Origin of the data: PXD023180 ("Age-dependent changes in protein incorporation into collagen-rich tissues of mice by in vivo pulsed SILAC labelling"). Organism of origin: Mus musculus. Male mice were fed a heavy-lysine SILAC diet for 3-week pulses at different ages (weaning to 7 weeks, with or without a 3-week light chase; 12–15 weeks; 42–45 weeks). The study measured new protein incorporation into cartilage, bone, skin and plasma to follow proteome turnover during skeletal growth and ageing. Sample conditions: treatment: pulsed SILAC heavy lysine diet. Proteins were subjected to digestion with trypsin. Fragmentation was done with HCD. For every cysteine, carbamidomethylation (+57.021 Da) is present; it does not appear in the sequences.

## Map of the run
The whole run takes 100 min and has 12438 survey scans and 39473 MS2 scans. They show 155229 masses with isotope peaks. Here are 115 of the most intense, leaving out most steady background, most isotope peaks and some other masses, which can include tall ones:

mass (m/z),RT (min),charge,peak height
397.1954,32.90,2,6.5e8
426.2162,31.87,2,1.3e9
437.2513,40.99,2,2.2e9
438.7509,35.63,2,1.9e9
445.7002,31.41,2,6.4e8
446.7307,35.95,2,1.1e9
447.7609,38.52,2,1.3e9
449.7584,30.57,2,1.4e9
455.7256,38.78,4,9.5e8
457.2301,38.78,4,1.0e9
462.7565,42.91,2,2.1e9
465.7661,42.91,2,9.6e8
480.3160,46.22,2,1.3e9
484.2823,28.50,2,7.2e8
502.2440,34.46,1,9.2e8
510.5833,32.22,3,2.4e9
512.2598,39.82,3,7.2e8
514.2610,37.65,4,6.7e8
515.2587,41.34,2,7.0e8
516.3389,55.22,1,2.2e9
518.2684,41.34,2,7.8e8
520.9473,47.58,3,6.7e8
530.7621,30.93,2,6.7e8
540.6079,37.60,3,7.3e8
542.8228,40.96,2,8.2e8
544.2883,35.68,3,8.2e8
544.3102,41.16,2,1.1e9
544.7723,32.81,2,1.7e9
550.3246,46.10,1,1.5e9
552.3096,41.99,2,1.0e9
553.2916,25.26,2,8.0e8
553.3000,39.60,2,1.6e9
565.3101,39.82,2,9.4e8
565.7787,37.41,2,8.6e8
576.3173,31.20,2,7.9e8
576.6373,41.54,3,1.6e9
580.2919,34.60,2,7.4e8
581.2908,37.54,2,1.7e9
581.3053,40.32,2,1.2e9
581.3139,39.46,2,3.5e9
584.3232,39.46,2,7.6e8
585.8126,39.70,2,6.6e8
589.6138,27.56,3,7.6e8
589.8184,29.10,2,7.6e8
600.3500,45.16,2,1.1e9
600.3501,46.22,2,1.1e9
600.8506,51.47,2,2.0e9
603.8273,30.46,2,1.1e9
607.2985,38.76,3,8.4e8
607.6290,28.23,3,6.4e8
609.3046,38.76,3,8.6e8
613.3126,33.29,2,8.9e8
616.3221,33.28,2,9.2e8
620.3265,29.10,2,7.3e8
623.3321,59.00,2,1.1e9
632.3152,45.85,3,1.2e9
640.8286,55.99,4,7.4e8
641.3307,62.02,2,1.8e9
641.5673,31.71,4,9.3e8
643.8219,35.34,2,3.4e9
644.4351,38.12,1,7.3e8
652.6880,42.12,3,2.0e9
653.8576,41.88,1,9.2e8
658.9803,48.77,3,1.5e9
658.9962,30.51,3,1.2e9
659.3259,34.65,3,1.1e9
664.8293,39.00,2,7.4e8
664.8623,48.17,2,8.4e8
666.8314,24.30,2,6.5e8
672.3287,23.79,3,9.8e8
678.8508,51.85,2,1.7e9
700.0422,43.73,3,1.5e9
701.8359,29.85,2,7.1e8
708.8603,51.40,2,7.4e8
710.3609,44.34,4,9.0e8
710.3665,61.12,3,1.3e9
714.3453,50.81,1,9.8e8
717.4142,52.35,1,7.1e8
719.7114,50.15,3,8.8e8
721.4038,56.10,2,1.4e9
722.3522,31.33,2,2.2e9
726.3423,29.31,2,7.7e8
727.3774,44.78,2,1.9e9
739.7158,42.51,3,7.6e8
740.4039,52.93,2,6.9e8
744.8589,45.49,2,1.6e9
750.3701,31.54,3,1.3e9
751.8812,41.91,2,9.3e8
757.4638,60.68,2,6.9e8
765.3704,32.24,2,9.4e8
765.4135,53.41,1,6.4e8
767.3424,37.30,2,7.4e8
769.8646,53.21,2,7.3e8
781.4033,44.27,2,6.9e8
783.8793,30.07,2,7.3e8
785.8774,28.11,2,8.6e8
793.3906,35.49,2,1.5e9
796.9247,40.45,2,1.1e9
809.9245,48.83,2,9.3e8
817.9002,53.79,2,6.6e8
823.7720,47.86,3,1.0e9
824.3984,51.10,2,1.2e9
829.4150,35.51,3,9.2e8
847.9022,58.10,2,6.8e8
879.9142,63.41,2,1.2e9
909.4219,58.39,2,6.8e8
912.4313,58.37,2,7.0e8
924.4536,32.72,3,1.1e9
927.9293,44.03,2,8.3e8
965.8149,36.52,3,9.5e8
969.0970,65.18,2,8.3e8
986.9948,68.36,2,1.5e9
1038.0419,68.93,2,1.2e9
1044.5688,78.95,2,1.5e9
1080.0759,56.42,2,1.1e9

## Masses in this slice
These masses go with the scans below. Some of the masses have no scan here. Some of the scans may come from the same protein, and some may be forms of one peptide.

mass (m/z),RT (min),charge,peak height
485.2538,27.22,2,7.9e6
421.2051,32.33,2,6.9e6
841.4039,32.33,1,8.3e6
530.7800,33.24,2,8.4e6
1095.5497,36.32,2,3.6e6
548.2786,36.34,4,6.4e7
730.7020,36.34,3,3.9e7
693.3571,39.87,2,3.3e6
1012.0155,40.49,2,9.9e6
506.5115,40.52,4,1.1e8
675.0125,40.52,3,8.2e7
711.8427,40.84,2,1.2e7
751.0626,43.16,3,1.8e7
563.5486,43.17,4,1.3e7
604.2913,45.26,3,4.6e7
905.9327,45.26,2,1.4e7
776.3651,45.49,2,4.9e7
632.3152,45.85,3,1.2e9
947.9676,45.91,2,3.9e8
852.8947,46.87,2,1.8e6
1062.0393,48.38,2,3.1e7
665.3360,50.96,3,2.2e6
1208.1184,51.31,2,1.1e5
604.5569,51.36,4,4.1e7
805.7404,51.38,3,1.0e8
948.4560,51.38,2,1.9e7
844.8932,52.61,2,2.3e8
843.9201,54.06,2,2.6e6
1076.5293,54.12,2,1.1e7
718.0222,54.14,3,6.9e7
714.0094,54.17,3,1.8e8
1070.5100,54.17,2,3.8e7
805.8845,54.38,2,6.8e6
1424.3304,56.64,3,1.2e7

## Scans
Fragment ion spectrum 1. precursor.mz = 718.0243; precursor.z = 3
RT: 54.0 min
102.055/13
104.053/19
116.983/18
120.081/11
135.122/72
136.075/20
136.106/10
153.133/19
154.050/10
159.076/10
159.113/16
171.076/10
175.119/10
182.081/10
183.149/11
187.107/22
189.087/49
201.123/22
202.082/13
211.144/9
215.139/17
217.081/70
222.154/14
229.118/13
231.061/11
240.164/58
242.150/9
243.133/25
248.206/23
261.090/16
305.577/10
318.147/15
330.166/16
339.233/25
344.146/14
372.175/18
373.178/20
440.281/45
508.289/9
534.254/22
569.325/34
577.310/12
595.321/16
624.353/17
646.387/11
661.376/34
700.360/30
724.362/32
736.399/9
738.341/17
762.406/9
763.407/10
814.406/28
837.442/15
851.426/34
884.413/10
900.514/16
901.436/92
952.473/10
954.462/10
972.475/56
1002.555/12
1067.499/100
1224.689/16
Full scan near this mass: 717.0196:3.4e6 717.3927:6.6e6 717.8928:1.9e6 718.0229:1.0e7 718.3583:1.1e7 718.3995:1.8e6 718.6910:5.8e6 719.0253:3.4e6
Annotated peaks: y1 +K(+6.02) (153.133), y2 +S (240.164), y3 +V (339.233), y4 +T (440.281), y5 +E (569.325), y6 +M (700.360), y7 +N (814.406), y8 +S (901.436), y9 +A (972.475), b2 +SE (217.081), b3 +L (330.166), b5 +K(+6.02)M (595.321), b6 +E (724.362), b7 +I (837.442), b8 +D (952.473), b9 +D (1067.499), b9 2+ (534.254), y1-H2O (135.122), y1-NH3 (136.106), y2-H2O (222.154), y8-NH3 (884.413), y9-H2O (954.462), b5-H2O (577.310), a2 (189.087), int(AS) (159.076), int(VS-CO) (159.113), int(VS) (187.107), int(TV) (201.123), int(SN) (202.082), int(EL-CO) (215.139), int(ID) (229.118), int(DD) (231.061), int(EL) (243.133), int(LK(+6.02)) (248.206), int(ME) (261.090), int(IDD) (344.146), int(ELK(+6.02)M) (508.289), E immonium (102.055), M immonium (104.053)
Suggested sequence: SELK(+6.02)MEIDDLASNMETVSK(+6.02), probability 99%

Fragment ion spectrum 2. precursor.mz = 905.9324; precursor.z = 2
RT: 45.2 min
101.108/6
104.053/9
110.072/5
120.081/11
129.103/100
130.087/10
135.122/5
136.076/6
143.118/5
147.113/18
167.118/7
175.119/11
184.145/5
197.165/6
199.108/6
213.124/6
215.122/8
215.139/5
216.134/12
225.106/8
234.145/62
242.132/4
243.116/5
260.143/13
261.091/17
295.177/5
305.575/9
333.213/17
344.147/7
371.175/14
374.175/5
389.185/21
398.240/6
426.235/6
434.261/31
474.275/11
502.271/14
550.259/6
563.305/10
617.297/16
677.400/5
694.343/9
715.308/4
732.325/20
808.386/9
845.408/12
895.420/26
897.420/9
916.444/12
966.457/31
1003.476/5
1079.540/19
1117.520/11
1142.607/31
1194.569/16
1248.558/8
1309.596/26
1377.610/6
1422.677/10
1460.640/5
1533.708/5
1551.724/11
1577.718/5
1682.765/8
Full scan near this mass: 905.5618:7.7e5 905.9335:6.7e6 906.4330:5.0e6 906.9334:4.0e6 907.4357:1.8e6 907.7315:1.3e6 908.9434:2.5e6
Annotated peaks: y1 +K (147.113), y2 +S (234.145), y3 +V (333.213), y4 +T (434.261), y5 +E (563.305), y6 +M (694.343), y7 +N (808.386), y8 +S (895.420), y9 +A (966.457), y10 +L (1079.540), y11 +D (1194.569), y12 +D (1309.596), y13 +I (1422.677), y14 +E (1551.724), y15 +M (1682.765), b2 +KM (260.143), b3 +E (389.185), b4 +I (502.271), b5 +D (617.297), b6 +D (732.325), b7 +L (845.408), b8 +A (916.444), b9 +S (1003.476), b10 +N (1117.520), b11 +M (1248.558), b12 +E (1377.610), b14 +TV (1577.718), y1-H2O (129.103), y1-NH3 (130.087), y2-H2O (216.134), y14-H2O (1533.708), b2-H2O (242.132), b2-NH3 (243.116), b3-H2O (371.175), b10-H2O 2+ (550.259), b13-H2O (1460.640), a1 (101.108), a4 (474.275), parent-NH3 2+ (897.420), int(ME) (261.091), int(IDD) (344.147), int(MEI) (374.175), M immonium (104.053)
Suggested sequence: KMEIDDLASNMETVSK, probability 99%

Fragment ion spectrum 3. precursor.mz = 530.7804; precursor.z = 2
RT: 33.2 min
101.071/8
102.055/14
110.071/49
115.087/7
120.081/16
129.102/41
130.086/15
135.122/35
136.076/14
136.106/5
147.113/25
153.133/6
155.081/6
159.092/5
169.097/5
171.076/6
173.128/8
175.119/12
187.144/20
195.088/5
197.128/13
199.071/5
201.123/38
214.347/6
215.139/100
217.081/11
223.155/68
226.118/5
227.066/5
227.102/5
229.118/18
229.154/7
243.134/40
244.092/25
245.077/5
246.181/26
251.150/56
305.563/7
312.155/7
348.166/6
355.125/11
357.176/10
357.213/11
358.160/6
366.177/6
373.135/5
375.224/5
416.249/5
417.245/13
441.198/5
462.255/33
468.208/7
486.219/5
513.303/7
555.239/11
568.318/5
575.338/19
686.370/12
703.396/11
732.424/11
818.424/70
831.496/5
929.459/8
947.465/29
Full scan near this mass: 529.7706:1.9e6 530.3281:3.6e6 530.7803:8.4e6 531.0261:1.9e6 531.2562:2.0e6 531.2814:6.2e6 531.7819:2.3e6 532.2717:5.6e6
Annotated peaks: y1 +K (147.113), y2 +V (246.181), y3 +E (375.224), y4 +S (462.255), y5 +L (575.338), y6 +Q (703.396), y7 +D (818.424), y8 +E (947.465), b2 +LE (243.134), b3 +D (358.160), b4 +Q (486.219), y1-H2O (129.102), y1-NH3 (130.086), y2-NH3 (229.154), y3-H2O (357.213), y6-NH3 (686.370), y8-H2O (929.459), b4-H2O (468.208), a2 (215.139), int(LS-CO) (173.128), int(SE-H2O) (199.071), int(LS) (201.123), int(SE) (217.081), int(ED-H2O) (227.066), int(EV) (229.118), int(DQ) (244.092), int(ED) (245.077), int(EDQ-H2O) (355.125), int(DQL) (357.176), int(EDQ) (373.135), Q immonium (101.071), E immonium (102.055)
Suggested sequence: LEDQLSEVK, probability 99%

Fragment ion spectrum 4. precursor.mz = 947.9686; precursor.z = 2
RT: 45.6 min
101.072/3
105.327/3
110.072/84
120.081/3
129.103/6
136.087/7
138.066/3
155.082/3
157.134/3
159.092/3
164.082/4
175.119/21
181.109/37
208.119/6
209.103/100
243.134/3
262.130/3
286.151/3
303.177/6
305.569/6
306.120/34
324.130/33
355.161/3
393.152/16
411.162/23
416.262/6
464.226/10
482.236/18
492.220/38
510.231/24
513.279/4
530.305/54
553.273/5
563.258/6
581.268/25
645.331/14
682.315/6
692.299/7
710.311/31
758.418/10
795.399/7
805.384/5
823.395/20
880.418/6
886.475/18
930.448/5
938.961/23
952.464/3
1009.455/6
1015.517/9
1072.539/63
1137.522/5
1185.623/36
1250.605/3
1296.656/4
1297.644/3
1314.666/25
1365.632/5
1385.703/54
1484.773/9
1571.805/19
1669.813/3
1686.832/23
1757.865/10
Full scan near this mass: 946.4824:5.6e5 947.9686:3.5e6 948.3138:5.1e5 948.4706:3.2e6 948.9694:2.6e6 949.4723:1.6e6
Annotated peaks: y1 +R (175.119), y2 +Q (303.177), y3 +L (416.262), y4 +N (530.305), y5 +D (645.331), y6 +I (758.418), y7 +Q (886.475), y8 +E (1015.517), y9 +G (1072.539), y10 +L (1185.623), y11 +E (1314.666), y12 +A (1385.703), y13 +V (1484.773), y14 +S (1571.805), y15 +D (1686.832), y16 +A (1757.865), b2 +HA (209.103), b3 +D (324.130), b4 +S (411.162), b5 +V (510.231), b6 +A (581.268), b7 +E (710.311), b8 +L (823.395), b9 +G (880.418), b10 +E (1009.455), b11 +Q (1137.522), b12 +I (1250.605), b13 +D (1365.632), y2-NH3 (286.151), y4-NH3 (513.279), y11-H2O (1296.656), y11-NH3 (1297.644), y15-NH3 (1669.813), b3-H2O (306.120), b4-H2O (393.152), b5-H2O (492.220), b6-H2O (563.258), b7-H2O (692.299), b8-H2O (805.384), a2 (181.109), a5 (482.236), a6 (553.273), a7 (682.315), a8 (795.399), parent-H2O 2+ (938.961), int(EL) (243.134), Q immonium (101.072), H immonium (110.072)
Suggested sequence: HADSVAELGEQIDNLQR, probability 99%

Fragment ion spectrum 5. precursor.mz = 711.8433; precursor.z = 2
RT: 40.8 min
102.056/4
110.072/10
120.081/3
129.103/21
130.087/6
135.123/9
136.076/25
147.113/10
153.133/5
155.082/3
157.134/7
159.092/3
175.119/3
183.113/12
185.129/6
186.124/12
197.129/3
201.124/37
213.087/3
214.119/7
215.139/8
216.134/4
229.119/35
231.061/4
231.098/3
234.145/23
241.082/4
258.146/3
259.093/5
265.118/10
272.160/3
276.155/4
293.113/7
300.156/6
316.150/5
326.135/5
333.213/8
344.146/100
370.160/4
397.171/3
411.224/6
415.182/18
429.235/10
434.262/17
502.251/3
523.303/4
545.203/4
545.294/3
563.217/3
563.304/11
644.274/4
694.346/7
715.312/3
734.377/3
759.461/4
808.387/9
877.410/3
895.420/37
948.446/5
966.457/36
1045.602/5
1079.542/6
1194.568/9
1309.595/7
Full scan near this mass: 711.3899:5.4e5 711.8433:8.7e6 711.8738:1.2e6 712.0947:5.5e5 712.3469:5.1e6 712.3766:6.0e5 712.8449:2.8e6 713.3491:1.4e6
Against scan 2, the neutral mass is about 388.18 Da lighter. The peaks in common include scan 2's y5, y6, y7, y8, y9, y10, y11 and y12. Moved by the same mass: scan 2's b5 to 229.119 (b2 here), b6 to 344.146 (b3 here).
Annotated peaks: y1 +K (147.113), y2 +S (234.145), y3 +V (333.213), y4 +T (434.262), y5 +E (563.304), y6 +M (694.346), y7 +N (808.387), y8 +S (895.420), y9 +A (966.457), y10 +L (1079.542), y11 +D (1194.568), y12 +D (1309.595), b2 +ID (229.119), b3 +D (344.146), y1-H2O (129.103), y1-NH3 (130.087), y2-H2O (216.134), y5-H2O (545.294), y8-H2O (877.410), y9-H2O (948.446), b3-H2O (326.135), a2 (201.124), a3 (316.150), int(LA-CO) (157.134), int(LA) (185.129), int(ET-H2O) (213.087), int(DD) (231.061), int(ET) (231.098), int(LAS) (272.160), int(DLA) (300.156), int(DDLA) (415.182), E immonium (102.056)
Suggested sequence: IDDLASNMETVSK, probability 99%

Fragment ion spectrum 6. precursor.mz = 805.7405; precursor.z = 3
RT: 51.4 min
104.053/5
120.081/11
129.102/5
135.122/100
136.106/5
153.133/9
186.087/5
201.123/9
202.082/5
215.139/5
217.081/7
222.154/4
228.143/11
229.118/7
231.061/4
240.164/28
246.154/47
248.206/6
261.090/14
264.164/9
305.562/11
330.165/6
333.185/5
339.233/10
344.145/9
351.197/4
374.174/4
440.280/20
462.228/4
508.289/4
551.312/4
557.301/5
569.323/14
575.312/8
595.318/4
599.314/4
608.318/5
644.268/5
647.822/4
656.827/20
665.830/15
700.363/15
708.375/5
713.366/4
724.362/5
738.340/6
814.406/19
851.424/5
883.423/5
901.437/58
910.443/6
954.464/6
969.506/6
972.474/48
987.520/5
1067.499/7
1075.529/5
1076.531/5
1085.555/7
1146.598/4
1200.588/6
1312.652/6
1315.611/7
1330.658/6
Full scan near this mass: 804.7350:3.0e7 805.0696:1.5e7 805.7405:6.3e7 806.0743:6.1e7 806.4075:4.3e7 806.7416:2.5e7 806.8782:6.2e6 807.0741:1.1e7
Against scan 1, this peptide measures about 263.15 Da heavier. Shared peaks include scan 1's y2, y3, y4, y5, y6, y7, y8 and y9. Moved by the same mass, divided by the ion's charge: that scan's b6 to 987.520 (b8 here), b9 to 1330.658 (b11 here), b9 2+ to 665.830 (b11 2+ here).
Annotated peaks: y1 +K(+6.02) (153.133), y2 +S (240.164), y3 +V (339.233), y4 +T (440.280), y5 +E (569.323), y6 +M (700.363), y7 +N (814.406), y8 +S (901.437), y9 +A (972.474), y10 +L (1085.555), y11 +D (1200.588), y12 +D (1315.611), y19 2+ (1076.531), b2 +EK(+6.02) (264.164), b3 +S (351.197), b8 (987.520), b10 2+ +ID (608.318), b11 +D (1330.658), b11 2+ (665.830), y1-H2O (135.122), y1-NH3 (136.106), y2-H2O (222.154), y5-H2O (551.312), y8-H2O (883.423), y9-H2O (954.464), b2-H2O (246.154), b3-H2O (333.185), b4-H2O (462.228), b5-H2O (575.312), b8-H2O (969.506), b10-H2O 2+ (599.314), b11-H2O (1312.652), b11-H2O 2+ (656.827), b12-H2O 2+ (713.366), int(TV) (201.123), int(SN) (202.082), int(SE) (217.081), int(ID) (229.118), int(DD) (231.061), int(LK(+6.02)) (248.206), int(ME) (261.090), int(SEL) (330.165), int(IDD) (344.145), int(MEI) (374.174), int(ELK(+6.02)M) (508.289), M immonium (104.053)
Suggested sequence: EK(+6.02)SELK(+6.02)MEIDDLASNMETVSK(+6.02), probability 99%

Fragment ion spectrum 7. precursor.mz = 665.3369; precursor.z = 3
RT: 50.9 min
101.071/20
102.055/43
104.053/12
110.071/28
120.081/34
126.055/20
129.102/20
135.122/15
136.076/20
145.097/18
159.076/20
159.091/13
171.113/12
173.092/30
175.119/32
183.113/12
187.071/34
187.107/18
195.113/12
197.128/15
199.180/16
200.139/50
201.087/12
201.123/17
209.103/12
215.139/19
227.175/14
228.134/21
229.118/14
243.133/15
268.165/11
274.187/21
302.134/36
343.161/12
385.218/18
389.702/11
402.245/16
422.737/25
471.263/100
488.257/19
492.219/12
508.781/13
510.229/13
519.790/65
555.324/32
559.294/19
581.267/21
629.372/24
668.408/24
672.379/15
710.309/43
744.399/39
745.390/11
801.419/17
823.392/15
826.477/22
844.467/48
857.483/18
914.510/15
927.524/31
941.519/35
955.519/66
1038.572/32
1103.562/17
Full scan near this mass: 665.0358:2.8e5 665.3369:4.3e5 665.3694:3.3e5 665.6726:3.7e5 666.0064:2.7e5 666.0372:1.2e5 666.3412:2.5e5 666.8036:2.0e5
Against scan 4, this peptide measures about 99.07 Da heavier. Recurring here: that scan's b2, b5, b6, b7 and b8. Moved by the same mass: scan 4's y1 to 274.187 (y2 here), y2 to 402.245 (y3 here), y4 to 629.372 (y5 here), y5 to 744.399 (y6 here), y6 to 857.483 (y7 here).
Annotated peaks: y2 +RV (274.187), y3 +Q (402.245), y5 +NL (629.372), y6 +D (744.399), y7 +I (857.483), b2 +HA (209.103), b5 +DSV (510.229), b6 +A (581.267), b7 +E (710.309), b8 +L (823.392), y3-NH3 (385.218), b5-H2O (492.219), Q immonium (101.071), E immonium (102.055), H immonium (110.071)
Suggested sequence: HADSVAELGEQIDNLQRV, probability 99%

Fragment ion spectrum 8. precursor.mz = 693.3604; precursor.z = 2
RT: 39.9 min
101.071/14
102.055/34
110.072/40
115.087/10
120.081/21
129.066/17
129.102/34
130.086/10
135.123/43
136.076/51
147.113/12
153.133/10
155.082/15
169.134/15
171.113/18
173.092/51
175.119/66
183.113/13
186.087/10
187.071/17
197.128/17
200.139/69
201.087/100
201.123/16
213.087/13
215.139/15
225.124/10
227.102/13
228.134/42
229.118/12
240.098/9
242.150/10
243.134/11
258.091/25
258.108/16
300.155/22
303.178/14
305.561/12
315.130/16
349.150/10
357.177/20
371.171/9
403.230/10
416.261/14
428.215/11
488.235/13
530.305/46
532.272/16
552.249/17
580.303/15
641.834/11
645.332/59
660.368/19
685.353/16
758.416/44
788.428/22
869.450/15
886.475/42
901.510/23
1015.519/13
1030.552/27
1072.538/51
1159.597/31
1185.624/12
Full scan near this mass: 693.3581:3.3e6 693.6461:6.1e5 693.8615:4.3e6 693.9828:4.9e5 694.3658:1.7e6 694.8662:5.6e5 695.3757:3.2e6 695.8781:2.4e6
Against scan 4, the neutral mass is about 509.22 Da lighter. Recurring here: that scan's y3, y4, y5, y6, y7, y8, y9 and y10.
Annotated peaks: y1 +R (175.119), y2 +Q (303.178), y3 +L (416.261), y4 +N (530.305), y5 +D (645.332), y6 +I (758.416), y7 +Q (886.475), y8 +E (1015.519), y9 +G (1072.538), y10 +L (1185.624), b2 +AE (201.087), y7-NH3 (869.450), a2 (173.092), int(ELG) (300.155), int(GEQ) (315.130), int(QID) (357.177), int(LGEQ) (428.215), Q immonium (101.071), E immonium (102.055)
Suggested sequence: AELGEQIDNLQR, probability 90%

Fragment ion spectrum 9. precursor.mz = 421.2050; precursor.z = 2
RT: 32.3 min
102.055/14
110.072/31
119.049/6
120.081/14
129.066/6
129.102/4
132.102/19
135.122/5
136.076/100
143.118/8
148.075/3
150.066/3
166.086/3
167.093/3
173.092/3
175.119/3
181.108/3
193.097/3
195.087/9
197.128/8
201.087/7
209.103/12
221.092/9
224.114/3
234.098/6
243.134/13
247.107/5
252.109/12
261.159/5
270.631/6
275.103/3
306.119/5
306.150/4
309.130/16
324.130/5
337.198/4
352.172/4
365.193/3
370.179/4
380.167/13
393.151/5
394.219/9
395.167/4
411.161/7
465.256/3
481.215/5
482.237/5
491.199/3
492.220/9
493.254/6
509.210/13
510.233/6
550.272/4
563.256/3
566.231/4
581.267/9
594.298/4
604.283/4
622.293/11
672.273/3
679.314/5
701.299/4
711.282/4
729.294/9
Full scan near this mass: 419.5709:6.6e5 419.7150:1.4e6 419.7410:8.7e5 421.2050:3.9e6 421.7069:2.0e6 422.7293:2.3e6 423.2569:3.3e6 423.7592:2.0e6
Compared with scan 4, this peptide measures about 1053.53 Da lighter. Recurring here: scan 4's b2, b3, b4, b5 and b6.
Annotated peaks: y1 +L (132.102), b2 +HA (209.103), b3 +D (324.130), b4 +S (411.161), b5 +V (510.233), b6 +A (581.267), y2-H2O (243.134), b3-H2O (306.119), b4-H2O (393.151), b5-H2O (492.220), b6-H2O (563.256), a2 (181.108), a5 (482.237), E immonium (102.055), H immonium (110.072)
Suggested sequence: HADSVAEL, probability 99%

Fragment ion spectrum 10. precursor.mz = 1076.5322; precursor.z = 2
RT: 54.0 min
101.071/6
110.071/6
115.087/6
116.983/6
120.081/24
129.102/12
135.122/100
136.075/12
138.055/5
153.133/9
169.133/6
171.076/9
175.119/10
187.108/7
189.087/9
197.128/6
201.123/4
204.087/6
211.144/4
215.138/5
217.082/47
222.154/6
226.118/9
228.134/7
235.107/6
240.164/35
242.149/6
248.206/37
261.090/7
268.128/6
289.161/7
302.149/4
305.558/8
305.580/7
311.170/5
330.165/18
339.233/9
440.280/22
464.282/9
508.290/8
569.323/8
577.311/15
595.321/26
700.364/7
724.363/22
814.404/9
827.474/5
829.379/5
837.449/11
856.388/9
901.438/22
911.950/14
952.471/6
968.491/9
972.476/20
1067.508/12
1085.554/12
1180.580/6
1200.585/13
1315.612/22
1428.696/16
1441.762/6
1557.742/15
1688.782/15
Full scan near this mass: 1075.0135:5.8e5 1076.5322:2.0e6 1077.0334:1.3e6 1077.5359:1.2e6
Same neutral mass as scan 1, in a different charge state and at about the same time. Recurring here: that scan's y2, y3, y4, y5, y6, y7, y8 and y9.
Annotated peaks: y1 +K(+6.02) (153.133), y2 +S (240.164), y3 +V (339.233), y4 +T (440.280), y5 +E (569.323), y6 +M (700.364), y7 +N (814.404), y8 +S (901.438), y9 +A (972.476), y10 +L (1085.554), y11 +D (1200.585), y12 +D (1315.612), y13 +I (1428.696), y14 +E (1557.742), y15 +M (1688.782), y16 2+ +K(+6.02) (911.950), y17 2+ +L (968.491), b2 +SE (217.082), b3 +L (330.165), b4 +K(+6.02) (464.282), b5 +M (595.321), b6 +E (724.363), b7 +I (837.449), b8 +D (952.471), b9 +D (1067.508), b10 +L (1180.580), y1-H2O (135.122), y2-H2O (222.154), b5-H2O (577.311), a2 (189.087), int(VS) (187.108), int(TV) (201.123), int(LK(+6.02)) (248.206), int(ME) (261.090), int(ELK(+6.02)M) (508.290)
Suggested sequence: SELK(+6.02)MEIDDLASNMETVSK(+6.02), probability 99%

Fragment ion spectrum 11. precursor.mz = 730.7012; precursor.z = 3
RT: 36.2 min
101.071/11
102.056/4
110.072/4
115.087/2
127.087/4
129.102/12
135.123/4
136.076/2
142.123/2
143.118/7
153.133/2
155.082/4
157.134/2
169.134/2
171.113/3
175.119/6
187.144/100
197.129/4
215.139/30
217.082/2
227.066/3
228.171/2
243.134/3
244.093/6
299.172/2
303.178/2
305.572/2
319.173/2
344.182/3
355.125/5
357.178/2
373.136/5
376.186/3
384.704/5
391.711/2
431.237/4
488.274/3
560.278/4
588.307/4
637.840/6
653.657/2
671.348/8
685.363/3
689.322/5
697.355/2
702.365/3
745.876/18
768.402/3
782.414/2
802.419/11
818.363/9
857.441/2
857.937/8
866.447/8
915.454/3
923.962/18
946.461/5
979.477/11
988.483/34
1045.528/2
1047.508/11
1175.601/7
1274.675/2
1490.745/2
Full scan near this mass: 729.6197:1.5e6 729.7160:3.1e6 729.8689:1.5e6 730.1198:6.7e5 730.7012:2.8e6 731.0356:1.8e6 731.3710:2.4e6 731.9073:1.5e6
Annotated peaks: y1 +R (175.119), y2 +Q (303.178), y3 +Q (431.237), y4 +E (560.278), y5 +E (689.322), y6 +E (818.363), y7 +K (946.461), y8 +T (1047.508), y9 +K (1175.601), y9 2+ (588.307), y10 +V (1274.675), y10 2+ (637.840), y11 2+ +E (702.365), y12 +S (1490.745), y12 2+ (745.876), y13 2+ +L (802.419), y14 2+ +Q (866.447), y15 2+ +D (923.962), y16 2+ +E (988.483), b2 +TL (215.139), b3 +E (344.182), y14-H2O 2+ (857.441), y14-NH3 2+ (857.937), y15-NH3 2+ (915.454), y16-H2O 2+ (979.477), b2-H2O (197.129), a2 (187.144), int(SE) (217.082), int(VK) (228.171), int(LE) (243.134), int(DQ) (244.093), int(EDQ-H2O) (355.125), int(DQL) (357.178), int(EDQ) (373.136), Q immonium (101.071), E immonium (102.056)
Suggested sequence: TLEDQLSEVKTKEEEQQR, probability 99%

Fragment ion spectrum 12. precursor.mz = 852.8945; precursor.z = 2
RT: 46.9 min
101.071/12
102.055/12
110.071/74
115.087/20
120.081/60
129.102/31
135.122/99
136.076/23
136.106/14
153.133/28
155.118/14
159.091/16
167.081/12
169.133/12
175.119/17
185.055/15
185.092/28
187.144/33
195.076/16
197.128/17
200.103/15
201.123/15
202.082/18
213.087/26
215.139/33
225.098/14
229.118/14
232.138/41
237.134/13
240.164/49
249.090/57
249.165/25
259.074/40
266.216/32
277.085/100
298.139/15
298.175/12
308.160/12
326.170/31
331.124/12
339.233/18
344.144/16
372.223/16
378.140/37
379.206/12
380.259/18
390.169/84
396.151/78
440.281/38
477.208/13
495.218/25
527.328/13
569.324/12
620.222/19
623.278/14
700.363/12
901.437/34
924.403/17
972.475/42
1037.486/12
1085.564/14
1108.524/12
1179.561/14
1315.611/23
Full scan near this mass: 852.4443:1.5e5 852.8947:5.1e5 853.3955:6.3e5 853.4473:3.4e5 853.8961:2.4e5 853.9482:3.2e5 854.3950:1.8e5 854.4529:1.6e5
Against scan 10, the neutral mass is about 447.28 Da lighter. Recurring here: that scan's y3, y4, y5, y6, y8, y9, y10 and y12. Moved by the same mass: scan 10's b6 to 277.085 (b2 here), b7 to 390.169 (b3 here), b9 to 620.222 (b5 here).
Annotated peaks: y1 +K(+6.02) (153.133), y2 +S (240.164), y3 +V (339.233), y4 +T (440.281), y5 +E (569.324), y6 +M (700.363), y8 +SN (901.437), y9 +A (972.475), y10 +L (1085.564), y12 +DD (1315.611), b2 +M(+15.99)E (277.085), b3 +I (390.169), b5 +DD (620.222), y1-H2O (135.122), y1-NH3 (136.106), b2-CH4SO (213.087), b2-H2O (259.074), b3-CH4SO (326.170), a2 (249.090), int(IDD) (344.144), E immonium (102.055)
Suggested sequence: M(+15.99)EIDDLASNMETVSK(+6.02), probability 99%

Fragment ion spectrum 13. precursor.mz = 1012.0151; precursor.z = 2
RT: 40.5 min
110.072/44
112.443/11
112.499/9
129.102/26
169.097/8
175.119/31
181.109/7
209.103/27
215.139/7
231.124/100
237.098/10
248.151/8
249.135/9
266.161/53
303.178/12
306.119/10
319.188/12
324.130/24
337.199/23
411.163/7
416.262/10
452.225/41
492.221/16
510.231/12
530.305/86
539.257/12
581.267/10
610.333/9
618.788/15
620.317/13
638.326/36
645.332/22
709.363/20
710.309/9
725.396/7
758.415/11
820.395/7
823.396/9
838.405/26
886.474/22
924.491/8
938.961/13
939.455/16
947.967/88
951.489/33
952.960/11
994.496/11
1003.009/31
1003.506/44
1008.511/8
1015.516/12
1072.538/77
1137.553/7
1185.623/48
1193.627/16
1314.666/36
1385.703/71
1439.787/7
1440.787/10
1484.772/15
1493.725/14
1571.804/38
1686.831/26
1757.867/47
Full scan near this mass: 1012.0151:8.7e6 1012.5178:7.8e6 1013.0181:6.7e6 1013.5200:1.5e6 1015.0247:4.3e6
Compared with scan 4, the neutral mass is about 128.09 Da heavier. Shared peaks include scan 4's y9, y10, y11, y12, y13, y14, y15 and y16. Shifted by that mass: scan 4's b2 to 337.199 (b3 here), b3 to 452.225 (b4 here), b4 to 539.257 (b5 here), b5 to 638.326 (b6 here), b6 to 709.363 (b7 here).
Annotated peaks: y1 +R (175.119), y2 +Q (303.178), y3 +L (416.262), y4 +N (530.305), y5 +D (645.332), y6 +I (758.415), y7 +Q (886.474), y8 +E (1015.516), y9 +G (1072.538), y10 +L (1185.623), y11 +E (1314.666), y12 +A (1385.703), y13 +V (1484.772), y14 +S (1571.804), y15 +D (1686.831), y16 +A (1757.867), y17 2+ +H (947.967), b2 +KH (266.161), b3 +A (337.199), b4 +D (452.225), b5 +S (539.257), b6 +V (638.326), b7 +A (709.363), b8 +E (838.405), b9 +L (951.489), b10 +G (1008.511), b11 +E (1137.553), b14 +QID (1493.725), y17-H2O 2+ (938.961), y17-NH3 2+ (939.455), b2-H2O (248.151), b2-NH3 (249.135), b3-H2O (319.188), b6-H2O (620.317), b8-H2O (820.395), a6 (610.333), parent-H2O 2+ (1003.009), parent-NH3 2+ (1003.506), int(HA-CO) (181.109), int(HA) (209.103), int(HAD) (324.130), int(HADS) (411.163), H immonium (110.072)
Suggested sequence: KHADSVAELGEQIDNLQR, probability 99%

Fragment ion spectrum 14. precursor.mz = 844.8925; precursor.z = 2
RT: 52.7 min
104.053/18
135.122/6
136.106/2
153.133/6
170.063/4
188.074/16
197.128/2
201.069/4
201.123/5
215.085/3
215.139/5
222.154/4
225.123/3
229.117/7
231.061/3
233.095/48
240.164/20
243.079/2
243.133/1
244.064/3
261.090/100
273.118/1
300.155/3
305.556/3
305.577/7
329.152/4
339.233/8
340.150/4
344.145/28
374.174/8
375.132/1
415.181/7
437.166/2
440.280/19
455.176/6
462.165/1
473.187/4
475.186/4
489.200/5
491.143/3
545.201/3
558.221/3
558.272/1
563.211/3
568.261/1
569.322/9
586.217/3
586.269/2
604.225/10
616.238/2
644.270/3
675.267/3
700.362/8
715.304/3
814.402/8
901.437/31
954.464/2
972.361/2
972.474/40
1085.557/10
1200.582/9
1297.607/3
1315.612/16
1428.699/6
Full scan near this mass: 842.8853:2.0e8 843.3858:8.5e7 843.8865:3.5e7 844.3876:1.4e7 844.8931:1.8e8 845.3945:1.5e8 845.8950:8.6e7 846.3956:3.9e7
Against scan 12, this peptide measures about 16.00 Da lighter. Recurring here: scan 12's y3, y4, y5, y6, y8, y9, y10 and y12. Moved by the same mass: scan 12's b3 to 374.174, b5 to 604.225.
Annotated peaks: y1 +K(+6.02) (153.133), y2 +S (240.164), y3 +V (339.233), y4 +T (440.280), y5 +E (569.322), y6 +M (700.362), y7 +N (814.402), y8 +S (901.437), y9 +A (972.474), y10 +L (1085.557), y11 +D (1200.582), y12 +D (1315.612), y13 +I (1428.699), b2 +ME (261.090), b3 +I (374.174), b4 +D (489.200), b5 +D (604.225), y1-H2O (135.122), y1-NH3 (136.106), y2-H2O (222.154), y9-H2O (954.464), y12-H2O (1297.607), b2-H2O (243.079), b5-H2O (586.217), a2 (233.095), int(TV) (201.123), int(EI-CO) (215.139), int(EI-H2O) (225.123), int(ID) (229.117), int(DD) (231.061), int(EI) (243.133), int(ASN) (273.118), int(DLA) (300.155), int(IDD) (344.145), int(NME) (375.132), int(DDLA) (415.181), int(SNME) (462.165), int(EIDD) (473.187), M immonium (104.053)
Suggested sequence: MEIDDLASNMETVSK(+6.02), probability 99%

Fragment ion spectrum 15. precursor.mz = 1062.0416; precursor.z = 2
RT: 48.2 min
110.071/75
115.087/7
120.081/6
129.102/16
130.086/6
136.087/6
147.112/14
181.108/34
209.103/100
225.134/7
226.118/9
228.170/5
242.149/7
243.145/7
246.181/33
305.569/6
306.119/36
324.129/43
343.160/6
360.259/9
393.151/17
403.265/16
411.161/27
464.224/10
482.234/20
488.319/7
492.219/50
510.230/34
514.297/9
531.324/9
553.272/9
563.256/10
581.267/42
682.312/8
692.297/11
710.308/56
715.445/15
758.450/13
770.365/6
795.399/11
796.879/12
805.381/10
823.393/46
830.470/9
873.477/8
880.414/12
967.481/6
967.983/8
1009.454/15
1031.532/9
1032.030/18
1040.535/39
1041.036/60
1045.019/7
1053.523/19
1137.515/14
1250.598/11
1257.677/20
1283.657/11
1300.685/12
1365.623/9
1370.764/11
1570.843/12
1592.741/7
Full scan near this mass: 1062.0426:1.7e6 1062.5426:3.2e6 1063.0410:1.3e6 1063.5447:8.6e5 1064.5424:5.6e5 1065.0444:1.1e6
Against scan 7, this peptide measures about 129.08 Da heavier. Recurring here: scan 7's b2, b5, b6, b7 and b8. Moved by the same mass: that scan's y2 to 403.265 (y3 here), y3 to 531.324 (y4 here), y5 to 758.450 (y6 here), y6 to 873.477 (y7 here).
Annotated peaks: y1 +K (147.112), y2 +V (246.181), y3 +R(+0.98) (403.265), y4 +Q (531.324), y6 +NL (758.450), y7 +D (873.477), y11 (1300.685), b2 +HA (209.103), b3 +D (324.129), b4 +S (411.161), b5 +V (510.230), b6 +A (581.267), b7 +E (710.308), b8 +L (823.393), b9 +G (880.414), b10 +E (1009.454), b11 +Q (1137.515), b12 +I (1250.598), b13 +D (1365.623), b15 +NL (1592.741), b15 2+ (796.879), y1-H2O (129.102), y1-NH3 (130.086), y2-H2O (228.170), y4-NH3 (514.297), y11-NH3 (1283.657), b3-H2O (306.119), b4-H2O (393.151), b5-H2O (492.219), b6-H2O (563.256), b7-H2O (692.297), b8-H2O (805.381), a2 (181.108), a5 (482.234), a6 (553.272), a7 (682.312), a8 (795.399), parent-NH3 2+ (1053.523), int(QI) (242.149), int(IDN) (343.160), H immonium (110.071)
Suggested sequence: HADSVAELGEQIDNLQR(+0.98)VK, probability 90%

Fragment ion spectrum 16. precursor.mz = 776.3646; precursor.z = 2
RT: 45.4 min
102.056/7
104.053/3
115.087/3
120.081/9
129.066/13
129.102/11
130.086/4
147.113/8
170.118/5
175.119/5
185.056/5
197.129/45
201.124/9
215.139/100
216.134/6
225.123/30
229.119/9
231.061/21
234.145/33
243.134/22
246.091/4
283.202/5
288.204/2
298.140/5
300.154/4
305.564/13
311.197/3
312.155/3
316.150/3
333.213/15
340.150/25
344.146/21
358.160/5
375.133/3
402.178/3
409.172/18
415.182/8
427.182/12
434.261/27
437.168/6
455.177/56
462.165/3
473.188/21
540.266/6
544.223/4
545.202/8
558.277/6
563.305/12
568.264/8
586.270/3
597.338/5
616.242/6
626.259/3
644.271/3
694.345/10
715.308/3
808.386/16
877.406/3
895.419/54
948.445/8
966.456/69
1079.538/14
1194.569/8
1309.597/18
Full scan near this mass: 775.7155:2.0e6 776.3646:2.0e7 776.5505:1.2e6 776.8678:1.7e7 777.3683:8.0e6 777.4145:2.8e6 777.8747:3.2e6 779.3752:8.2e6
Relative to scan 5, the neutral mass is about 129.04 Da heavier. Shared peaks include that scan's y5, y6, y7, y8, y9, y10, y11 and y12. Moved by the same mass: that scan's b2 to 358.160 (b3 here), b3 to 473.188 (b4 here).
Annotated peaks: y1 +K (147.113), y2 +S (234.145), y3 +V (333.213), y4 +T (434.261), y5 +E (563.305), y6 +M (694.345), y7 +N (808.386), y8 +S (895.419), y9 +A (966.456), y10 +L (1079.538), y11 +D (1194.569), y12 +D (1309.597), b2 +EI (243.134), b3 +D (358.160), b4 +D (473.188), b5 +L (586.270), y1-H2O (129.102), y1-NH3 (130.086), y2-H2O (216.134), y8-H2O (877.406), y9-H2O (948.445), b2-H2O (225.123), b3-H2O (340.150), b4-H2O (455.177), b5-H2O (568.264), a1 (102.056), a2 (215.139), a5 (558.277), int(TV) (201.124), int(ID) (229.119), int(DD) (231.061), int(NM) (246.091), int(DLA) (300.154), int(IDD) (344.146), int(NME) (375.133), int(DDLA) (415.182), int(SNME) (462.165), M immonium (104.053)
Suggested sequence: EIDDLASNMETVSK, probability 99%

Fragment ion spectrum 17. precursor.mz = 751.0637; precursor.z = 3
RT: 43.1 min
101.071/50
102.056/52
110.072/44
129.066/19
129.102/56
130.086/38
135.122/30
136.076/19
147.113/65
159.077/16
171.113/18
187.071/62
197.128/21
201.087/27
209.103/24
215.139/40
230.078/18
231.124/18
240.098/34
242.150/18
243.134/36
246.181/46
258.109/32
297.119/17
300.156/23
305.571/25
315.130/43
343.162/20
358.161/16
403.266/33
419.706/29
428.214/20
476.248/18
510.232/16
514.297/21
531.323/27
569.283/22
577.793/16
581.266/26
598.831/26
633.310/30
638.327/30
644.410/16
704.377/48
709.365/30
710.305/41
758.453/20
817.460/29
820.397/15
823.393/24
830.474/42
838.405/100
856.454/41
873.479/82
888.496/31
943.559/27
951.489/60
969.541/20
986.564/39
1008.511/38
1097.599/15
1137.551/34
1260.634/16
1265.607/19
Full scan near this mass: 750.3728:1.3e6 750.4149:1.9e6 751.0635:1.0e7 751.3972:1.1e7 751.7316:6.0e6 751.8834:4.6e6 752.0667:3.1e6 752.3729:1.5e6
Relative to scan 15, the neutral mass is about 128.10 Da heavier. The peaks in common include that scan's y1, y2, y3, y4, y6 and y7. Shifted by that mass: scan 15's b5 to 638.327 (b6 here), b6 to 709.365 (b7 here), b7 to 838.405 (b8 here), b8 to 951.489 (b9 here), b9 to 1008.511 (b10 here).
Annotated peaks: y1 +K (147.113), y2 +V (246.181), y3 +R(+0.98) (403.266), y4 +Q (531.323), y5 +L (644.410), y6 +N (758.453), y7 +D (873.479), y8 +I (986.564), b6 (638.327), b7 +A (709.365), b8 +E (838.405), b8 2+ (419.706), b9 +L (951.489), b9 2+ (476.248), b10 +G (1008.511), b11 +E (1137.551), b11 2+ (569.283), b12 +Q (1265.607), b12 2+ (633.310), y1-H2O (129.102), y1-NH3 (130.086), y4-NH3 (514.297), y7-NH3 (856.454), y8-NH3 (969.541), y9-NH3 (1097.599), b8-H2O (820.397), int(AD-CO) (159.077), int(VA) (171.113), int(AD) (187.071), int(AE) (201.087), int(HA) (209.103), int(EL-CO) (215.139), int(DN) (230.078), int(EQ-H2O) (240.098), int(QI) (242.150), int(EL) (243.134), int(EQ) (258.109), int(GEQ-H2O) (297.119), int(VAE) (300.156), int(GEQ) (315.130), int(IDN) (343.162), int(LGEQ) (428.214), Q immonium (101.071), E immonium (102.056), H immonium (110.072)
Suggested sequence: KHADSVAELGEQIDNLQR(+0.98)VK, probability 90%

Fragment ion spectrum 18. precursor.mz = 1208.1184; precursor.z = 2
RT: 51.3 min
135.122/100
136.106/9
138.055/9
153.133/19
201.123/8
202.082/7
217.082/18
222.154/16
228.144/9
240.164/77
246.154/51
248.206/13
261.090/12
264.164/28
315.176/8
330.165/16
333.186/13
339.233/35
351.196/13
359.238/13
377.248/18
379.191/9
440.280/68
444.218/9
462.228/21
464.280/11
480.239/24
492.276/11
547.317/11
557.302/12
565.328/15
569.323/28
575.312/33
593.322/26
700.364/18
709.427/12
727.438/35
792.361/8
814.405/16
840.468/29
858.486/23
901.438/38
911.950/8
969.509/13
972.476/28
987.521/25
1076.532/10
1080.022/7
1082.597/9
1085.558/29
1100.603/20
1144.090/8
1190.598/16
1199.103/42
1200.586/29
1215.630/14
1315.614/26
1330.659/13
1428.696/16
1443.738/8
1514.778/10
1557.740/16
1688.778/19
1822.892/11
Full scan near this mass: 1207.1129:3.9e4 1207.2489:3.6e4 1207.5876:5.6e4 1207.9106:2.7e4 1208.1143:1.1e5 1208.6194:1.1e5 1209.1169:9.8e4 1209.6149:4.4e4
Same neutral mass as scan 6, in a different charge state and at about the same time. Recurring here: that scan's y6, y7, y8, y9, y10, y11, y12 and y19 2+.
Annotated peaks: y1 +K(+6.02) (153.133), y2 +S (240.164), y3 +V (339.233), y4 +T (440.280), y5 +E (569.323), y6 +M (700.364), y7 +N (814.405), y8 +S (901.438), y9 +A (972.476), y10 +L (1085.558), y11 +D (1200.586), y12 +D (1315.614), y13 +I (1428.696), y14 +E (1557.740), y15 +M (1688.778), y16 +K(+6.02) (1822.892), y16 2+ (911.950), y19 2+ +SEL (1076.532), b2 +EK(+6.02) (264.164), b3 +S (351.196), b4 +E (480.239), b5 +L (593.322), b6 +K(+6.02) (727.438), b7 +M (858.486), b8 +E (987.521), b9 +I (1100.603), b10 +D (1215.630), b11 +D (1330.659), b12 +L (1443.738), b13 +A (1514.778), y1-H2O (135.122), y1-NH3 (136.106), y2-H2O (222.154), b2-H2O (246.154), b3-H2O (333.186), b4-H2O (462.228), b5-H2O (575.312), b6-H2O (709.427), b7-H2O (840.468), b8-H2O (969.509), b9-H2O (1082.597), b19-NH3 2+ (1080.022), a5 (565.328), parent-H2O 2+ (1199.103), int(TV) (201.123), int(SN) (202.082), int(SE) (217.082), int(LK(+6.02)) (248.206), int(ME) (261.090), int(SEL) (330.165), int(ELK(+6.02)-H2O) (359.238), int(ELK(+6.02)) (377.248), int(K(+6.02)SEL) (464.280)
Suggested sequence: EK(+6.02)SELK(+6.02)MEIDDLASNMETVSK(+6.02), probability 90%

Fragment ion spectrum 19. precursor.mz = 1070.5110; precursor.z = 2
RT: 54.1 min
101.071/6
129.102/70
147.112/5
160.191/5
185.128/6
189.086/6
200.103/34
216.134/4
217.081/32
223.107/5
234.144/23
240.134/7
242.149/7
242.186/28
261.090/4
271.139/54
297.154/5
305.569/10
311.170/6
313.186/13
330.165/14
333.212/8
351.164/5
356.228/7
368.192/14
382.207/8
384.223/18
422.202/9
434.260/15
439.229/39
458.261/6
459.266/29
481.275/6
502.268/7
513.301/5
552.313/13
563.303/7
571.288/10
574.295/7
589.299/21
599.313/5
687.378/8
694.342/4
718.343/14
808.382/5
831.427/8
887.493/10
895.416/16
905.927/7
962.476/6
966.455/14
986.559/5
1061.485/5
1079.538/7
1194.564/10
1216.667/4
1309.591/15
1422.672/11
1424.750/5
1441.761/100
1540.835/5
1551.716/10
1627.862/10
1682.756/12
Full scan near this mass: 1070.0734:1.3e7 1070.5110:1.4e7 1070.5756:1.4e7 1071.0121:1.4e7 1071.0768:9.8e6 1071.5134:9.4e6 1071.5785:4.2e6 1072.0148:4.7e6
Against scan 10, the neutral mass is about 12.04 Da lighter. The peaks in common include that scan's b2 and b3. Shifted by that mass, divided by the ion's charge: scan 10's y16 2+ to 905.927, y17 2+ to 962.476.
Annotated peaks: y1 +K (147.112), y2 +S (234.144), y3 +V (333.212), y4 +T (434.260), y5 +E (563.303), y6 +M (694.342), y7 +N (808.382), y8 +S (895.416), y9 +A (966.455), y10 +L (1079.538), y11 +D (1194.564), y12 +D (1309.591), y13 +I (1422.672), y14 +E (1551.716), y15 +M (1682.756), y16 2+ +K (905.927), y17 2+ +L (962.476), b2 +SE (217.081), b3 +L (330.165), b4 +K (458.261), b5 +M (589.299), b6 +E (718.343), b7 +I (831.427), b9 +DD (1061.485), y1-H2O (129.102), y2-H2O (216.134), b5-H2O (571.288), a2 (189.086), int(ELKM) (502.268)
Suggested sequence: SELKMEIDDLASNMETVSK, probability 99%

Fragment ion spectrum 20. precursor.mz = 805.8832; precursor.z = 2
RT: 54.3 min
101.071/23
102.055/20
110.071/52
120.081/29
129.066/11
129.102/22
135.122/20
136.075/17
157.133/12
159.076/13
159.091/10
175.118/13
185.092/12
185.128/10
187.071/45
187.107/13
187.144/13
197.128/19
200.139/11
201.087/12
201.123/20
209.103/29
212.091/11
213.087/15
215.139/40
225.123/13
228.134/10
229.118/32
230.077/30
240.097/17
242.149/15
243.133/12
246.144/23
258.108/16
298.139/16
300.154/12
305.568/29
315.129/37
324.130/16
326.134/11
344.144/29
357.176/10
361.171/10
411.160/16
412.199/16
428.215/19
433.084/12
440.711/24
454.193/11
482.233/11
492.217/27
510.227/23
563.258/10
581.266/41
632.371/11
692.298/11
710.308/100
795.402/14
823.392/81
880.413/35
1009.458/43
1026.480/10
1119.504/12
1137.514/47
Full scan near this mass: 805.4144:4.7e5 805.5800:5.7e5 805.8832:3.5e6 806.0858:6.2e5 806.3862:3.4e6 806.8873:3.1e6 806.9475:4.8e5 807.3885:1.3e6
Relative to scan 4, this peptide measures about 284.17 Da lighter. Shared peaks include scan 4's b4, b5, b6, b7, b8, b9, b10 and b11.
Annotated peaks: y2 +NL (246.144), y3 +D (361.171), b2 +HA (209.103), b3 +D (324.130), b4 +S (411.160), b5 +V (510.227), b6 +A (581.266), b7 +E (710.308), b8 +L (823.392), b8 2+ (412.199), b9 +G (880.413), b9 2+ (440.711), b10 +E (1009.458), b11 +Q (1137.514), y2-H2O (228.134), y2-NH3 (229.118), y3-NH3 (344.144), b5-H2O (492.217), b6-H2O (563.258), b7-H2O (692.298), b11-H2O (1119.504), a5 (482.233), a8 (795.402), int(AD-CO) (159.076), int(AD) (187.071), int(SV) (187.107), int(AE) (201.087), int(EL-CO) (215.139), int(EL-H2O) (225.123), int(DN) (230.077), int(EQ-H2O) (240.097), int(QI) (242.149), int(EL) (243.133), int(EQ) (258.108), int(VAE) (300.154), int(GEQ) (315.129), int(QID) (357.176), int(LGEQ) (428.215), Q immonium (101.071), E immonium (102.055), H immonium (110.071)
Suggested sequence: HADSVAELGEQIDNL, probability 99%

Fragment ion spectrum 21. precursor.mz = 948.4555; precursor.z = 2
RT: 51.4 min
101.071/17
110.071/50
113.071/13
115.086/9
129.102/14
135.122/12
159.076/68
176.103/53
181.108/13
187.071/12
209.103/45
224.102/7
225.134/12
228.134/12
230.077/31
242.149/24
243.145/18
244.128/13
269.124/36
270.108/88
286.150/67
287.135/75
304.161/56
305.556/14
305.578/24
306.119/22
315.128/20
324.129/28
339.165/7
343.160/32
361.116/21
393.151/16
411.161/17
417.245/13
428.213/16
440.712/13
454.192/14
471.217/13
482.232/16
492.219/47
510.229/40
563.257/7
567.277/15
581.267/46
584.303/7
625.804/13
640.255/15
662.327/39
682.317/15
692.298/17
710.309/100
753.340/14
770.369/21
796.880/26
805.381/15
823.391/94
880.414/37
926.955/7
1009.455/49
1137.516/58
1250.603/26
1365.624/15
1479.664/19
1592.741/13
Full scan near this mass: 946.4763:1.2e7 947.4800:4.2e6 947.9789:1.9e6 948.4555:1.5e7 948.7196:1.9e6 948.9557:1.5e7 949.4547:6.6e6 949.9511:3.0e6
Against scan 4, this peptide measures about 0.97 Da heavier. Shared peaks include scan 4's b6, b7, b8, b9, b10, b11, b12 and b13. Moved by the same mass: scan 4's y3 to 417.245.
Annotated peaks: y1 +R(+0.98) (176.103), y2 +Q (304.161), y3 +L (417.245), b2 +HA (209.103), b3 +D (324.129), b4 +S (411.161), b5 +V (510.229), b6 +A (581.267), b7 +E (710.309), b8 +L (823.391), b9 +G (880.414), b9 2+ (440.712), b10 +E (1009.455), b11 +Q (1137.516), b12 +I (1250.603), b12 2+ (625.804), b13 +D (1365.624), b14 +N (1479.664), b15 +L (1592.741), b15 2+ (796.880), y1-NH3 (159.076), y2-H2O (286.150), y2-NH3 (287.135), b3-H2O (306.119), b4-H2O (393.151), b5-H2O (492.219), b6-H2O (563.257), b7-H2O (692.298), b8-H2O (805.381), a2 (181.108), a5 (482.232), a7 (682.317), int(AD) (187.071), int(NL) (228.134), int(DN) (230.077), int(QI) (242.149), int(GEQ) (315.128), int(IDN) (343.160), int(LGEQ) (428.213), int(QIDN) (471.217), Q immonium (101.071), H immonium (110.071)
Suggested sequence: HADSVAELGEQIDNLQR(+0.98), probability 90%

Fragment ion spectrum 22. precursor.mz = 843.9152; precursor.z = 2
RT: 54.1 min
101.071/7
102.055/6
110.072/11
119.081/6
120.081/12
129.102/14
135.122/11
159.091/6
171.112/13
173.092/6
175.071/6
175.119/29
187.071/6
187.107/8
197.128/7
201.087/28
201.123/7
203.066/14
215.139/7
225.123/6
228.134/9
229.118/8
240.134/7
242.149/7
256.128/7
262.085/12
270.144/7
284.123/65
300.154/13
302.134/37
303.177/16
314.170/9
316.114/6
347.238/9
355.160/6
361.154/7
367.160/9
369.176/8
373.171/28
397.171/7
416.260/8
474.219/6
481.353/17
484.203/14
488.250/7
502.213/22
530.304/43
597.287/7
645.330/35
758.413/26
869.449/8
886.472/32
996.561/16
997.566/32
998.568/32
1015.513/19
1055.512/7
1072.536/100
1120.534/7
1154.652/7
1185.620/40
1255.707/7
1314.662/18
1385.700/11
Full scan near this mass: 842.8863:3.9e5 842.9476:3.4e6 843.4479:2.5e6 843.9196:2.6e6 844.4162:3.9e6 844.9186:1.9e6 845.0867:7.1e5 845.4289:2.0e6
Relative to scan 4, this peptide measures about 208.11 Da lighter. The peaks in common include scan 4's y5, y6, y7, y8, y9, y10, y11 and y12. Shifted by that mass: that scan's b6 to 373.171 (b4 here), b7 to 502.213 (b5 here).
Annotated peaks: y1 +R (175.119), y2 +Q (303.177), y3 +L (416.260), y4 +N (530.304), y5 +D (645.330), y6 +I (758.413), y7 +Q (886.472), y8 +E (1015.513), y9 +G (1072.536), y10 +L (1185.620), y11 +E (1314.662), y12 +A (1385.700), b2 +DS (203.066), b3 +V (302.134), b4 +A (373.171), b5 +E (502.213), y7-NH3 (869.449), y9-NH3 (1055.512), b3-H2O (284.123), b4-H2O (355.160), b5-H2O (484.203), b6-H2O (597.287), a2 (175.071), a5 (474.219), int(VA) (171.112), int(AE-CO) (173.092), int(GE) (187.071), int(SV) (187.107), int(AE) (201.087), int(ID-CO) (201.123), int(NL) (228.134), int(ID) (229.118), int(QI) (242.149), int(VAE) (300.154), int(AEL) (314.170), Q immonium (101.071), E immonium (102.055)
Suggested sequence: DSVAELGEQIDNLQR, probability 99%

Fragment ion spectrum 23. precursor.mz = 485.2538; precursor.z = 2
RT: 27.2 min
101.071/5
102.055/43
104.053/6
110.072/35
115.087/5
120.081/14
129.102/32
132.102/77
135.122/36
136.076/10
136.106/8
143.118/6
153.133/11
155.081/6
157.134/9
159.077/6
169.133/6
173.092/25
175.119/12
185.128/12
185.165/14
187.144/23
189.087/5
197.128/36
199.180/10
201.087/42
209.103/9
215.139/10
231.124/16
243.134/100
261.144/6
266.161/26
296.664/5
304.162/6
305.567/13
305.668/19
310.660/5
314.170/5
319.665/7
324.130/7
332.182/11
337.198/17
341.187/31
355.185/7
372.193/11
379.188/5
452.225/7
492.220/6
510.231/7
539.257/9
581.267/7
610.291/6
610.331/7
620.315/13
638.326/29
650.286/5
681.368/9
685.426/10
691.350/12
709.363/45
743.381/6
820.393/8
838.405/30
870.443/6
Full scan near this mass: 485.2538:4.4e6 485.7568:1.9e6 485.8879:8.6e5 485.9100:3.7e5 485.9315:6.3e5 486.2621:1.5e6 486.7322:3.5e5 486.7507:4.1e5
Compared with scan 9, this peptide measures about 128.10 Da heavier. Shared peaks include that scan's y1. Moved by the same mass: scan 9's b2 to 337.198 (b3 here), b3 to 452.225 (b4 here), b4 to 539.257 (b5 here), b5 to 638.326 (b6 here), b6 to 709.363 (b7 here).
Annotated peaks: y1 +L (132.102), y2 +E (261.144), y3 +A (332.182), b2 +KH (266.161), b3 +A (337.198), b4 +D (452.225), b5 +S (539.257), b6 +V (638.326), b6 2+ (319.665), b7 +A (709.363), b7 2+ (355.185), b8 +E (838.405), y2-H2O (243.134), y3-H2O (314.170), b6-H2O (620.315), b6-H2O 2+ (310.660), b7-H2O (691.350), b8-H2O (820.393), a6 (610.331), a7 (681.368), int(AE-CO) (173.092), int(AE) (201.087), int(HA) (209.103), int(HAD) (324.130), E immonium (102.055), H immonium (110.072)
Suggested sequence: KHADSVAEL, probability 99%

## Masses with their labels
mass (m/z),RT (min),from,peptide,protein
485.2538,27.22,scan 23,KHADSVAEL,Myh4 (or a close relative)
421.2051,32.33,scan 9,HADSVAEL,Myh4 (or a close relative)
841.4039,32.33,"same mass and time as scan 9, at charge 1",HADSVAEL,Myh4 (or a close relative)
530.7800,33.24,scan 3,LEDQLSEVK,Myh4
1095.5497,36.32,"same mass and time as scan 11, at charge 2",TLEDQLSEVKTKEEEQQR,Myh4
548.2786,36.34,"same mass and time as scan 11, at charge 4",TLEDQLSEVKTKEEEQQR,Myh4
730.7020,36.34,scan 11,TLEDQLSEVKTKEEEQQR,Myh4
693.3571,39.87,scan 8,AELGEQIDNLQR,Myh4 (or a close relative)
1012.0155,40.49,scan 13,KHADSVAELGEQIDNLQR,Myh4 (or a close relative)
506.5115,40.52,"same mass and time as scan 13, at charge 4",KHADSVAELGEQIDNLQR,Myh4 (or a close relative)
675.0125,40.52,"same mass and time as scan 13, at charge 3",KHADSVAELGEQIDNLQR,Myh4 (or a close relative)
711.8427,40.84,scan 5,IDDLASNMETVSK,Myh4
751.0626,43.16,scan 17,KHADSVAELGEQIDNLQR(+0.98)VK,Myh4 (or a close relative)
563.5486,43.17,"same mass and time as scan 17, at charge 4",KHADSVAELGEQIDNLQR(+0.98)VK,Myh4 (or a close relative)
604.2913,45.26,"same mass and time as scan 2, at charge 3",KMEIDDLASNMETVSK,Myh4
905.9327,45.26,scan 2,KMEIDDLASNMETVSK,Myh4
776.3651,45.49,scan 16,EIDDLASNMETVSK,Myh4
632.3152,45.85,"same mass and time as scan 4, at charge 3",HADSVAELGEQIDNLQR,Myh4 (or a close relative)
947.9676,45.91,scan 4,HADSVAELGEQIDNLQR,Myh4 (or a close relative)
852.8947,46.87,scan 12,M(+15.99)EIDDLASNMETVSK(+6.02),Myh4
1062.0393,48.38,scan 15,HADSVAELGEQIDNLQR(+0.98)VK,Myh4 (or a close relative)
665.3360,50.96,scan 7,HADSVAELGEQIDNLQRV,Myh4 (or a close relative)
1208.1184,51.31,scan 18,EK(+6.02)SELK(+6.02)MEIDDLASNMETVSK(+6.02),Myh4
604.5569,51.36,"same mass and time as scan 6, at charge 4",EK(+6.02)SELK(+6.02)MEIDDLASNMETVSK(+6.02),Myh4
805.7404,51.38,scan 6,EK(+6.02)SELK(+6.02)MEIDDLASNMETVSK(+6.02),Myh4
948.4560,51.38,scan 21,HADSVAELGEQIDNLQR(+0.98),Myh4 (or a close relative)
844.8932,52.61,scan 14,MEIDDLASNMETVSK(+6.02),Myh4
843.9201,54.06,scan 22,DSVAELGEQIDNLQR,Myh4 (or a close relative)
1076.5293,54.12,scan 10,SELK(+6.02)MEIDDLASNMETVSK(+6.02),Myh4
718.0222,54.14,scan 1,SELK(+6.02)MEIDDLASNMETVSK(+6.02),Myh4
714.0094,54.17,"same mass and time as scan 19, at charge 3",SELKMEIDDLASNMETVSK,Myh4
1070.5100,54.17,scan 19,SELKMEIDDLASNMETVSK,Myh4
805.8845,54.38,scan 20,HADSVAELGEQIDNL,Myh4 (or a close relative)
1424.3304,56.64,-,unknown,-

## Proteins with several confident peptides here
- Scans 1, 2, 3, 4, 5, 6, 7, 8, 9, 10, 11, 12, 13, 14, 15, 16, 17, 18, 19, 20, 21, 22 and 23: 18 peptides of Myosin-4 (Myh4, Q5SX39). These scans cover residues 1199-1218, 1224-1244 and 1255-1272 of its 1939 residues. 10 of the peptides could also come from a close relative.